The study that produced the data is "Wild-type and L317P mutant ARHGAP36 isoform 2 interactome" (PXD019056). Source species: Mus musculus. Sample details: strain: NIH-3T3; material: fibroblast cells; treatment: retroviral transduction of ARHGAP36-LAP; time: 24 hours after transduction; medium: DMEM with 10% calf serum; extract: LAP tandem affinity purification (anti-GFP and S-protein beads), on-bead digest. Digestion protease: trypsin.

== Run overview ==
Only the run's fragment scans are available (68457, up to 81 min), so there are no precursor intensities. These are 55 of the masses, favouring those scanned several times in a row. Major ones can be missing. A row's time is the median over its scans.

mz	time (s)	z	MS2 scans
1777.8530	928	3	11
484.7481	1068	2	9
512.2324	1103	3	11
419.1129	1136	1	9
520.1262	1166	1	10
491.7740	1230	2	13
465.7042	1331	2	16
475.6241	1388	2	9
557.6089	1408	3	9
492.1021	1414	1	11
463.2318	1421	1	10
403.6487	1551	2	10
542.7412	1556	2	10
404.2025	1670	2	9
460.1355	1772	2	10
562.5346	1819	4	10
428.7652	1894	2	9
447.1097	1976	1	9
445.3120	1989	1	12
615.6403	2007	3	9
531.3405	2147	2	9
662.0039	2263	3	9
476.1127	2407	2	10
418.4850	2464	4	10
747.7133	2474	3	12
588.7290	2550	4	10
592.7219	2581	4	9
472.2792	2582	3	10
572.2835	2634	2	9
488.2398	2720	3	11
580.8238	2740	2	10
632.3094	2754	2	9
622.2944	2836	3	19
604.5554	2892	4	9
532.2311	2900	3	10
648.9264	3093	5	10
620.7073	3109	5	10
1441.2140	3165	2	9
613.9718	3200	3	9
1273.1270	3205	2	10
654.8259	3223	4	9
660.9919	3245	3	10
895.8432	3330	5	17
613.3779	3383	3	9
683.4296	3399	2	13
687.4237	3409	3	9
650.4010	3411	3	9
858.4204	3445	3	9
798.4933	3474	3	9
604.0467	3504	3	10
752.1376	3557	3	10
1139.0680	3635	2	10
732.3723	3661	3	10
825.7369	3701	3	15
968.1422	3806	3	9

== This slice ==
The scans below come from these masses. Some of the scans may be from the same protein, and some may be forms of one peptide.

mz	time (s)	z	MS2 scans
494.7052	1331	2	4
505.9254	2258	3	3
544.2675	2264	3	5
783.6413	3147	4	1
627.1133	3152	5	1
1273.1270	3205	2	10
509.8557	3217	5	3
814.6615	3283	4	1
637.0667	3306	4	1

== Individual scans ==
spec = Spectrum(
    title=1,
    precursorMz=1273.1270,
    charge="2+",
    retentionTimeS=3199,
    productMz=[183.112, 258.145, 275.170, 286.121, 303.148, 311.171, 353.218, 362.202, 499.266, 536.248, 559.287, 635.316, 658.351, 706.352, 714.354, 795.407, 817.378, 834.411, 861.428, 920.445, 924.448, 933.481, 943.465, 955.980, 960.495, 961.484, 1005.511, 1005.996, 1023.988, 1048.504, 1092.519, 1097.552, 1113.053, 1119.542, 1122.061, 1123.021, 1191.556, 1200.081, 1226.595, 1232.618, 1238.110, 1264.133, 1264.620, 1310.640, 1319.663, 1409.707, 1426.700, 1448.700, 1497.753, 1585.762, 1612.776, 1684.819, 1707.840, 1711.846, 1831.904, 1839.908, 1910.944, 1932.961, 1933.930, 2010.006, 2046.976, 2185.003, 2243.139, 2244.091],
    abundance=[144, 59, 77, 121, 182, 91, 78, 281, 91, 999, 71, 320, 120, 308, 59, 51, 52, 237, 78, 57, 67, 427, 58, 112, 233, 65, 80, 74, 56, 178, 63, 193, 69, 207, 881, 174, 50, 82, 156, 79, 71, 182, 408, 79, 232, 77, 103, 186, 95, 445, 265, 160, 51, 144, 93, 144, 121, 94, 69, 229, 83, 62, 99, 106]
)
Best hit: C[+71.0371]KPVNTFVHESLADVQAVC[+71.0371]SQK
Reliability: confident
Peak identities: 258.15 (y2-NH3), 275.17 (y2), 286.12 (b2-NH3), 303.15 (b2), 311.17 (PVN internal), 362.20 (y3), 499.27 (b4), 536.25 (y4), 559.29 (PVNTF internal), 635.32 (y5), 658.35 (PVNTFV internal), 706.35 (y6), 714.35 (b6), 817.38 (y7-NH3), 834.41 (y7), 861.43 (b7), 920.45 (b16++), 933.48 (y8), 943.47 (b8-NH3), 955.98 (b17++), 960.50 (b8), 1005.51 (b18++), 1023.99 (y18++), 1048.50 (y9), 1092.52 (b19++), 1097.55 (b9), 1113.05 (y20-H2O++), 1119.54 (y10), 1122.06 (y20++), 1191.56 (b21-NH3++), 1200.08 (b21++), 1226.60 (b10), 1232.62 (y11), 1264.13 (precursor-H2O++), 1264.62 (precursor-NH3++), 1319.66 (y12), 1409.71 (b12-NH3), 1426.70 (b12), 1448.70 (y13), 1497.75 (b13), 1585.76 (y14), 1612.78 (b14), 1684.82 (y15), 1711.85 (b15), 1831.90 (y16), 1839.91 (b16), 1910.94 (b17), 1932.96 (y17), 2010.01 (b18), 2046.98 (y18), 2243.14 (y20)

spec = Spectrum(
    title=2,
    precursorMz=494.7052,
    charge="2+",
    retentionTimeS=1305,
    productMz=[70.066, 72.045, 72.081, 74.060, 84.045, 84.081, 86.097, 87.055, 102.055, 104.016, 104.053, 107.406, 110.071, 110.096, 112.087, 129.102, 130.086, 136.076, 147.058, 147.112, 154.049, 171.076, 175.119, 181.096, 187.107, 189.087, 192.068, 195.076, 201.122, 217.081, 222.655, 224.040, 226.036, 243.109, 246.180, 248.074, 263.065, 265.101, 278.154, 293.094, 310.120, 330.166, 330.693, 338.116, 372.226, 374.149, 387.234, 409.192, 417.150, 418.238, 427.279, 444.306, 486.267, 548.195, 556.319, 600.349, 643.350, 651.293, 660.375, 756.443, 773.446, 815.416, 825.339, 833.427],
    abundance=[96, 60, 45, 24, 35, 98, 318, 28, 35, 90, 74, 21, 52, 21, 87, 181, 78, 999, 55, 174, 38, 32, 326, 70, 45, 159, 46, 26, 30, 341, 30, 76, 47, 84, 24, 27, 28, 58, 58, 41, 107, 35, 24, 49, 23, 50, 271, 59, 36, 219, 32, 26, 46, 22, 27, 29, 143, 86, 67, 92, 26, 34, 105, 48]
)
Best hit: YC[+71.0371]NQMMK
Reliability: leaning
Peak identities: 84.05 (immonium Q-NH3), 84.08 (immonium K-NH3), 87.06 (immonium N), 104.05 (immonium M), 129.10 (y1-H2O), 130.09 (y1-NH3), 136.08 (immonium Y), 147.11 (y1), 278.15 (y2), 310.12 (a2), 338.12 (b2), 374.15 (NQM internal), 409.19 (y3), 548.20 (C[+71.0371]NQM internal), 651.29 (y5), 825.34 (y6)

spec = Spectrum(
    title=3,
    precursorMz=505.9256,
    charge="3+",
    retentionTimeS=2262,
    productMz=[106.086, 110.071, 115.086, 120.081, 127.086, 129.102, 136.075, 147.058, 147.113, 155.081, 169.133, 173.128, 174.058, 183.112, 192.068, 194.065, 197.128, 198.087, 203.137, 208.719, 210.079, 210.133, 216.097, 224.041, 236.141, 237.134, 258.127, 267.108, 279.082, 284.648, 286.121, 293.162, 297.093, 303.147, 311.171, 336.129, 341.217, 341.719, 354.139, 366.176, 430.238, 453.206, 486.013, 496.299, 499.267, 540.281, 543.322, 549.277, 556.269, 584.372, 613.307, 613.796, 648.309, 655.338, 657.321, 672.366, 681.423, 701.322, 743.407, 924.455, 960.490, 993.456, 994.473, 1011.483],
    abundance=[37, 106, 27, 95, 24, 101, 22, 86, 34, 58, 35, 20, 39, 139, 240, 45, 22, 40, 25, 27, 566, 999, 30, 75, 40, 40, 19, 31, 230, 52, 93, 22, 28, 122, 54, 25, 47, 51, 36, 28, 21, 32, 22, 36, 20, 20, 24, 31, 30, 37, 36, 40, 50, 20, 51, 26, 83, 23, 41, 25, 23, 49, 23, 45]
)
Against scan 1, this peptide measures about 1029.48 Da lighter. Shared peaks include that scan's b2, b4 and b8. Moved by the same mass: that scan's y11 to 203.14 (y2 here), y14 to 556.27 (y5 here), y15 to 655.34 (y6 here).
Best hit: C[+71.0371]KPVNTFVHESLA
Reliability: confident
Peak identities: 110.07 (immonium H), 120.08 (immonium F), 147.06 (a1), 203.14 (y2), 286.12 (b2-NH3), 303.15 (b2), 499.27 (b4), 540.28 (b9-H2O++), 549.28 (b9++), 556.27 (y5), 613.31 (b5), 613.80 (b10++), 648.31 (b11-H2O++), 655.34 (y6), 657.32 (b11++), 960.49 (b8)

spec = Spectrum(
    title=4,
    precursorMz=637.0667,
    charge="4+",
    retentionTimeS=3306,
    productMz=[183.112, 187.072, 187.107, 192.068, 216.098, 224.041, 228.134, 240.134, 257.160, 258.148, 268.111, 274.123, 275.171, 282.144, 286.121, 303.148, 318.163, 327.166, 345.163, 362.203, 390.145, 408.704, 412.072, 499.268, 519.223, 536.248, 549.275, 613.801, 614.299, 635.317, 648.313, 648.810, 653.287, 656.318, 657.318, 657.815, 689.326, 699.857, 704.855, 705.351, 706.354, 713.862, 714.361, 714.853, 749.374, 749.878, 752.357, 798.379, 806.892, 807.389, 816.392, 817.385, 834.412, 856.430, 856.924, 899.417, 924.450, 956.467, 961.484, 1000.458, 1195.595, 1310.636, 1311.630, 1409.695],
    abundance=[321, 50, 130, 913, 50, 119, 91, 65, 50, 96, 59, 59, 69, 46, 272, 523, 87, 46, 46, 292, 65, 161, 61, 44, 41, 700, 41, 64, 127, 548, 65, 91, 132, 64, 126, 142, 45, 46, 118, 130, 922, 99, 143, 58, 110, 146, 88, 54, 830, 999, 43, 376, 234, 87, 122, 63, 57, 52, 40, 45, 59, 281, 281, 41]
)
Same neutral mass as scan 1, at another charge, but 2 min later. The peaks in common include that scan's b4, b6, y2, y3, y4, y5, y6 and y7.
Best hit: C[+71.0371]KPVNTFVHESLADVQAVC[+71.0371]SQK
Reliability: confident
Peak identities: 187.07 (AD internal), 216.10 (NT internal), 228.13 (VQ internal), 257.16 (y2-H2O), 274.12 (VC[+71.0371] internal), 275.17 (y2), 286.12 (b2-NH3), 303.15 (b2), 318.16 (y5++), 362.20 (y3), 390.15 (C[+71.0371]SQ internal), 408.70 (y7-H2O++), 499.27 (b4), 519.22 (y4-NH3), 536.25 (y4), 549.28 (b9++), 613.80 (b10++), 635.32 (y5), 648.31 (b11-H2O++), 648.81 (b11-NH3++), 657.32 (b11++), 657.82 (b11++ isotope), 689.33 (y6-NH3), 704.86 (b12-H2O++), 705.35 (b12-NH3++), 706.35 (y6), 713.86 (b12++), 714.36 (b6), 749.37 (b13++), 749.88 (b13++ isotope), 798.38 (b14-NH3++), 806.89 (b14++), 807.39 (b14++ isotope), 817.39 (y7-NH3), 834.41 (y7), 856.43 (b15++), 856.92 (b15++ isotope), 1409.70 (b12-NH3)

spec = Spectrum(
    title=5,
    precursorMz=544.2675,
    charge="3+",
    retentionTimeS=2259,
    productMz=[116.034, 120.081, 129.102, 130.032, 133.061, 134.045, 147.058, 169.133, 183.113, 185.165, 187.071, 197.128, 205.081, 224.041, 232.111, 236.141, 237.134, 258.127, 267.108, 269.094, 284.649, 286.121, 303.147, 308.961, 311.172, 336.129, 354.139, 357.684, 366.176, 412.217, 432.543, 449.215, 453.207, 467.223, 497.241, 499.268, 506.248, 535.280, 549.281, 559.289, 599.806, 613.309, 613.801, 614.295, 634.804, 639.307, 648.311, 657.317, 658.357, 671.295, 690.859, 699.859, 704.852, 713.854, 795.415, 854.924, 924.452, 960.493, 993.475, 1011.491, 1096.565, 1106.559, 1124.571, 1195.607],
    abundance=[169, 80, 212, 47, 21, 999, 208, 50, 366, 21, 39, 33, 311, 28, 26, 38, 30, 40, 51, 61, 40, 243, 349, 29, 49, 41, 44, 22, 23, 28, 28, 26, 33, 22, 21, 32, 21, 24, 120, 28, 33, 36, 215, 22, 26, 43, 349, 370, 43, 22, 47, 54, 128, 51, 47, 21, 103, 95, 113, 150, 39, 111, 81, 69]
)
Compared with scan 3, the neutral mass is about 115.03 Da heavier. The peaks in common include that scan's b2, b4, b5, b8, b9++, b10++ and b11++. Shifted by that mass: that scan's y5 to 671.30 (y6 here).
Best hit: C[+71.0371]KPVNTFVHESLAD
Reliability: confident
Peak identities: 116.03 (y1-H2O), 120.08 (immonium F), 134.05 (y1), 147.06 (a1), 169.13 (PV-CO internal), 187.07 (y2-H2O), 197.13 (PV internal), 205.08 (y2), 237.13 (VH internal), 267.11 (HE internal), 286.12 (b2-NH3), 303.15 (b2), 311.17 (PVN internal), 336.13 (HES-H2O internal), 354.14 (HES internal), 357.68 (b6++), 366.18 (VHE internal), 412.22 (PVNT internal), 453.21 (VHES internal), 467.22 (HESL internal), 499.27 (b4), 549.28 (b9++), 559.29 (PVNTF internal), 613.31 (b5), 613.80 (b10++), 648.31 (b11-H2O++), 657.32 (b11++), 658.36 (PVNTFV internal), 671.30 (y6), 704.85 (b12-H2O++), 713.85 (b12++), 960.49 (b8)

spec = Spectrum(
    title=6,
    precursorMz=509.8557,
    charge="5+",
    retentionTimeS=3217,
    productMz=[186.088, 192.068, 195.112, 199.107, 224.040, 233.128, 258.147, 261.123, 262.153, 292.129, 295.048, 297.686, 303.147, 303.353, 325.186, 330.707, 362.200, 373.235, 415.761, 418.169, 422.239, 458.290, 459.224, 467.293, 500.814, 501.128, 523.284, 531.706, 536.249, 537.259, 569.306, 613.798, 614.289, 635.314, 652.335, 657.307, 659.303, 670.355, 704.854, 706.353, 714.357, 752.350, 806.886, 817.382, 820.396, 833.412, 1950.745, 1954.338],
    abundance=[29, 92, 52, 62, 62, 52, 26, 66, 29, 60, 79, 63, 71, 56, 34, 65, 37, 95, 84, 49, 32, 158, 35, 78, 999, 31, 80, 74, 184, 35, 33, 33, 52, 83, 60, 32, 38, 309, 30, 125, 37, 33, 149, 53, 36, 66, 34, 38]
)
The same neutral mass as scan 1, at another charge and at about the same time. Recurring here: that scan's b2, b6, y3, y4, y5 and y6.
Best hit: C[+71.0371]KPVNTFVHESLADVQAVC[+71.0371]SQK
Reliability: fairly confident
Peak identities: 258.15 (y2-NH3), 303.15 (b2), 362.20 (y3), 536.25 (y4), 613.80 (b10++), 635.31 (y5), 657.31 (b11++), 704.85 (b12-H2O++), 706.35 (y6), 714.36 (b6), 806.89 (b14++), 817.38 (y7-NH3)

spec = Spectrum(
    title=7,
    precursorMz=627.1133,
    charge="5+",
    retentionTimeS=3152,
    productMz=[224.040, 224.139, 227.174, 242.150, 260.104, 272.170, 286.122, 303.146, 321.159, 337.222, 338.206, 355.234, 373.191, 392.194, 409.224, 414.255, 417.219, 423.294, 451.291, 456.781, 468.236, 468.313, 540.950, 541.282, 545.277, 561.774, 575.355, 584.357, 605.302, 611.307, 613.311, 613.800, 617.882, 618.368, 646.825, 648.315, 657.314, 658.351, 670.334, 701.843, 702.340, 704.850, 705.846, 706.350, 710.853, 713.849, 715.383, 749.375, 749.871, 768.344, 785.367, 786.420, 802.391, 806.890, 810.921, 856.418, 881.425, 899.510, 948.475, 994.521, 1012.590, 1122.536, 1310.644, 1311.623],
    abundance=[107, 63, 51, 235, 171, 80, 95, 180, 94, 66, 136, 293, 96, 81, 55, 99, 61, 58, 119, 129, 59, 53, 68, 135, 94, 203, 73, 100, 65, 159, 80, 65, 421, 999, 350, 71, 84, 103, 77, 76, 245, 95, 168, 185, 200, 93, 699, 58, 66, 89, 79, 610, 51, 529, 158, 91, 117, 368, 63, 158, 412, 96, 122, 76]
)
Compared with scan 6, this peptide measures about 586.29 Da heavier. Shared peaks include that scan's b2, b10++, b11++ and b14++. Moved by the same mass: scan 6's y3 to 948.48 (y8 here), y4 to 1122.54 (y9 here).
Best hit: C[+71.0371]KPVNTFVHESLADVQAVC[+71.0371]SQKNVAC[+71.0371]K
Reliability: confident
Peak identities: 286.12 (b2-NH3), 303.15 (b2), 321.16 (y2), 392.19 (y3), 561.77 (y9++), 605.30 (y5), 611.31 (y10++), 613.31 (b5), 613.80 (b10++), 646.83 (y11++), 648.32 (b11-H2O++), 657.31 (b11++), 658.35 (PVNTFV internal), 701.84 (y12-H2O++), 702.34 (y12-NH3++), 704.85 (b12-H2O++), 710.85 (y12++), 713.85 (b12++), 749.38 (b13++), 749.87 (b13++ isotope), 806.89 (b14++), 856.42 (b15++), 948.48 (y8), 1122.54 (y9)

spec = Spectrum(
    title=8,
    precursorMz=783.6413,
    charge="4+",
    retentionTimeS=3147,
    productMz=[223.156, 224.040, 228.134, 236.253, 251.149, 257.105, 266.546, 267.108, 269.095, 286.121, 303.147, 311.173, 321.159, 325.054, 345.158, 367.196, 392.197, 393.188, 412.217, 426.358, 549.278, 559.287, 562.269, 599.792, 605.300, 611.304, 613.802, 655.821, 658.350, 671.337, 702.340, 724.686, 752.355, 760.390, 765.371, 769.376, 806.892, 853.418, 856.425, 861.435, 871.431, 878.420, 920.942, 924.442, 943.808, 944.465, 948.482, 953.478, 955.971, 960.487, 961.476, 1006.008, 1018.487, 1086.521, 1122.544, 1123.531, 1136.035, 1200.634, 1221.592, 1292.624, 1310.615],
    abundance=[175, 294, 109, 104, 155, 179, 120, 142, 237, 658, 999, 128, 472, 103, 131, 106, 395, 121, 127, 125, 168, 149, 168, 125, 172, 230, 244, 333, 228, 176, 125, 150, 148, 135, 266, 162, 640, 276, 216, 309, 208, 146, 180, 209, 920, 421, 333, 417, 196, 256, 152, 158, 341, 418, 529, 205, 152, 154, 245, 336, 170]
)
The same neutral mass as scan 7, at another charge and at about the same time. Recurring here: that scan's b14++, b15++, y2, y3, y5, y8, y9 and y10++.
Best hit: C[+71.0371]KPVNTFVHESLADVQAVC[+71.0371]SQKNVAC[+71.0371]K
Reliability: confident
Peak identities: 228.13 (VQ internal), 267.11 (HE internal), 286.12 (b2-NH3), 303.15 (b2), 311.17 (PVN internal), 321.16 (y2), 345.16 (AVC[+71.0371] internal), 392.20 (y3), 412.22 (PVNT internal), 549.28 (b9++), 559.29 (PVNTF internal), 605.30 (y5), 611.30 (y10++), 613.80 (b10++), 658.35 (PVNTFV internal), 702.34 (y12-NH3++), 724.69 (y19+++), 760.39 (y13++), 806.89 (b14++), 853.42 (y15++), 856.43 (b15++), 861.44 (b7), 878.42 (y23+++), 943.81 (y25+++), 944.47 (y17-H2O++), 948.48 (y8), 953.48 (y17++), 955.97 (b17++), 960.49 (b8), 1086.52 (y19++), 1122.54 (y9), 1136.04 (b20++), 1221.59 (y10), 1292.62 (y11)

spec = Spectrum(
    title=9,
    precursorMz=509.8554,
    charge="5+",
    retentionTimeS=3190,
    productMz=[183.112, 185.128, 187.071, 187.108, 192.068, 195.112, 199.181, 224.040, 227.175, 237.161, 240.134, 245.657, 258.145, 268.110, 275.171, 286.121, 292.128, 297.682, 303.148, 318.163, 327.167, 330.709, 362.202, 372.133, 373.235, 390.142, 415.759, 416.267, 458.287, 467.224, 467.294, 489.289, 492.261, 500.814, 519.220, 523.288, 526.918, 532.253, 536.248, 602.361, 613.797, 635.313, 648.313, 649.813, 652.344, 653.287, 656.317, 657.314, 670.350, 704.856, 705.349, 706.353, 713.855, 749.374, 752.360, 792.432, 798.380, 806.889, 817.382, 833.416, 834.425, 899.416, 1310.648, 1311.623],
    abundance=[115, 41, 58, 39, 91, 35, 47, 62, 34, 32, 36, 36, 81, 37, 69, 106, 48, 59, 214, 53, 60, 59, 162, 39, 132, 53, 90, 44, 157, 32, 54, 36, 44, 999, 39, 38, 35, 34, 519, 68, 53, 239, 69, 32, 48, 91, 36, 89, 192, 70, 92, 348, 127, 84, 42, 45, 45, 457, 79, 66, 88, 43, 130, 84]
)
Same neutral mass as scan 1, at another charge and at about the same time. Shared peaks include scan 1's b2, y2, y3, y4, y5, y6 and y7.
Best hit: C[+71.0371]KPVNTFVHESLADVQAVC[+71.0371]SQK
Reliability: confident
Peak identities: 185.13 (LA internal), 187.07 (AD internal), 258.15 (y2-NH3), 275.17 (y2), 286.12 (b2-NH3), 303.15 (b2), 318.16 (y5++), 362.20 (y3), 372.13 (C[+71.0371]SQ-H2O internal), 390.14 (C[+71.0371]SQ internal), 467.22 (HESL internal), 519.22 (y4-NH3), 536.25 (y4), 613.80 (b10++), 635.31 (y5), 648.31 (b11-H2O++), 657.31 (b11++), 704.86 (b12-H2O++), 705.35 (b12-NH3++), 706.35 (y6), 713.86 (b12++), 749.37 (b13++), 798.38 (b14-NH3++), 806.89 (b14++), 817.38 (y7-NH3), 834.43 (y7)

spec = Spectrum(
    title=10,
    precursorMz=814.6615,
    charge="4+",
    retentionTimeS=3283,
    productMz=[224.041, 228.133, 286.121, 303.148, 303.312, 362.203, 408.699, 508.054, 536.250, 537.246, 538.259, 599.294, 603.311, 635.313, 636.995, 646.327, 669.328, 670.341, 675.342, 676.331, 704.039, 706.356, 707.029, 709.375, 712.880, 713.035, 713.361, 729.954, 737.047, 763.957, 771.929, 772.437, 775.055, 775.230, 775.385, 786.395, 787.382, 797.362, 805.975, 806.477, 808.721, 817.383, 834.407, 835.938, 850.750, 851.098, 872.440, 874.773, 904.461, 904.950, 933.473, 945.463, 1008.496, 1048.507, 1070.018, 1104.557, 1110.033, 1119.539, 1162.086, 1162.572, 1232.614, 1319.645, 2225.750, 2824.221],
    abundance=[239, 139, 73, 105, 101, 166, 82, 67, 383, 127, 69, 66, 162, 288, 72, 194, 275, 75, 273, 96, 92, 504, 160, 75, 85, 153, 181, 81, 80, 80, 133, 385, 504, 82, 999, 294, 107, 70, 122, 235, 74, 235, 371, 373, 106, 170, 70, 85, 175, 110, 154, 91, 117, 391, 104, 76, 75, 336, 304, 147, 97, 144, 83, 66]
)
Compared with scan 6, the neutral mass is about 710.37 Da heavier. The peaks in common include scan 6's y3, y4, y5 and y6. Shifted by that mass, divided by the ion's charge: scan 6's b14++ to 1162.09 (b20++ here).
Best hit: NLTKDRC[+71.0371]KPVN[-17.0265]TFVHESLADVQAVC[+71.0371]SQK
Reliability: tentative
Peak identities: 228.13 (b2), 303.15 (C[+71.0371]K internal), 362.20 (y3), 408.70 (y7-H2O++), 536.25 (y4), 603.31 (b15+++), 635.31 (y5), 646.33 (b16+++), 675.34 (b17+++), 706.36 (y6), 712.88 (b12++), 713.04 (b18+++), 775.06 (b20+++), 775.39 (b20+++ isotope), 786.40 (b13++), 817.38 (y7-NH3), 834.41 (y7), 835.94 (b14++), 850.75 (b22+++), 904.46 (b15++), 933.47 (y8), 1048.51 (y9), 1104.56 (b19++), 1119.54 (y10), 1162.09 (b20++), 1232.61 (y11), 1319.65 (y12)

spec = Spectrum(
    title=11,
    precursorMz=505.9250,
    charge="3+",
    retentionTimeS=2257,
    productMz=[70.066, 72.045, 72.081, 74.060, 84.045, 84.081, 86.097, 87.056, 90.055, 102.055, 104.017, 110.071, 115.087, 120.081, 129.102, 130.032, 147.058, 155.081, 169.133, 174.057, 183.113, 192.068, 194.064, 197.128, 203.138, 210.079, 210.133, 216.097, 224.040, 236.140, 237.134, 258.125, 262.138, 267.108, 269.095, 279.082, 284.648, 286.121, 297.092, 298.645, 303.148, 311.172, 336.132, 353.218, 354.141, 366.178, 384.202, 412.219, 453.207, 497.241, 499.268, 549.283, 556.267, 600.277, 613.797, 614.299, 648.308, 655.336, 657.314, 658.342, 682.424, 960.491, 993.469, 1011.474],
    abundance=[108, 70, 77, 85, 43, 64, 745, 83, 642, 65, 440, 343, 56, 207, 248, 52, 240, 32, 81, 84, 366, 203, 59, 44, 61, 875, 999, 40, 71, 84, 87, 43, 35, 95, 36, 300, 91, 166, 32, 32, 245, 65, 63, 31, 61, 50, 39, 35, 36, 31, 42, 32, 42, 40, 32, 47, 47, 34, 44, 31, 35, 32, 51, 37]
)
Same precursor as scan 3 and at about the same time. Recurring here: that scan's b4, b8, b9++, b10++, b11++, y2, y5 and y6.
Best hit: C[+71.0371]KPVNTFVHESLA
Reliability: confident
Peak identities: 70.07 (immonium P), 72.05 (y1-H2O), 72.08 (immonium V), 74.06 (immonium T), 84.05 (immonium E-H2O), 84.08 (immonium K-NH3), 86.10 (immonium L/I), 87.06 (immonium N), 90.06 (y1), 102.06 (immonium E), 110.07 (immonium H), 120.08 (immonium F), 147.06 (a1), 203.14 (y2), 286.12 (b2-NH3), 298.65 (b5-NH3++), 303.15 (b2), 311.17 (PVN internal), 354.14 (HES internal), 366.18 (VHE internal), 384.20 (FVH internal), 412.22 (PVNT internal), 453.21 (VHES internal), 499.27 (b4), 549.28 (b9++), 556.27 (y5), 613.80 (b10++), 614.30 (b10++ isotope), 648.31 (b11-H2O++), 655.34 (y6), 657.31 (b11++), 960.49 (b8)

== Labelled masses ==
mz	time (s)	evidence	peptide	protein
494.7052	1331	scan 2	YC[+71.0371]NQMMK (uncertain)	RNASE1 of Bos taurus, a contaminant, if the peptide is right
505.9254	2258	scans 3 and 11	C[+71.0371]KPVNTFVHESLA	RNASE1 of Bos taurus, a contaminant
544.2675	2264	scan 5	C[+71.0371]KPVNTFVHESLAD	RNASE1 of Bos taurus, a contaminant
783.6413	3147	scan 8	C[+71.0371]KPVNTFVHESLADVQAVC[+71.0371]SQKNVAC[+71.0371]K	RNASE1 of Bos taurus, a contaminant
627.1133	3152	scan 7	C[+71.0371]KPVNTFVHESLADVQAVC[+71.0371]SQKNVAC[+71.0371]K	RNASE1 of Bos taurus, a contaminant
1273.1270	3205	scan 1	C[+71.0371]KPVNTFVHESLADVQAVC[+71.0371]SQK	RNASE1 of Bos taurus, a contaminant
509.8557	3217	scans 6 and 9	C[+71.0371]KPVNTFVHESLADVQAVC[+71.0371]SQK	RNASE1 of Bos taurus, a contaminant
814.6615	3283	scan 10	NLTKDRC[+71.0371]KPVN[-17.0265]TFVHESLADVQAVC[+71.0371]SQK (uncertain)	RNASE1 of Bos taurus, a contaminant, if the peptide is right
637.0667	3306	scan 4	C[+71.0371]KPVNTFVHESLADVQAVC[+71.0371]SQK	RNASE1 of Bos taurus, a contaminant

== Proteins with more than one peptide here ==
- Scans 1, 3, 4, 5, 6, 7, 8, 9 and 11: 4 peptides of Ribonuclease pancreatic (RNASE1, P61823, Bos taurus), a common contaminant. These scans cover residues 66-92 of its 150 residues. Scans 2 and 10 may belong here too.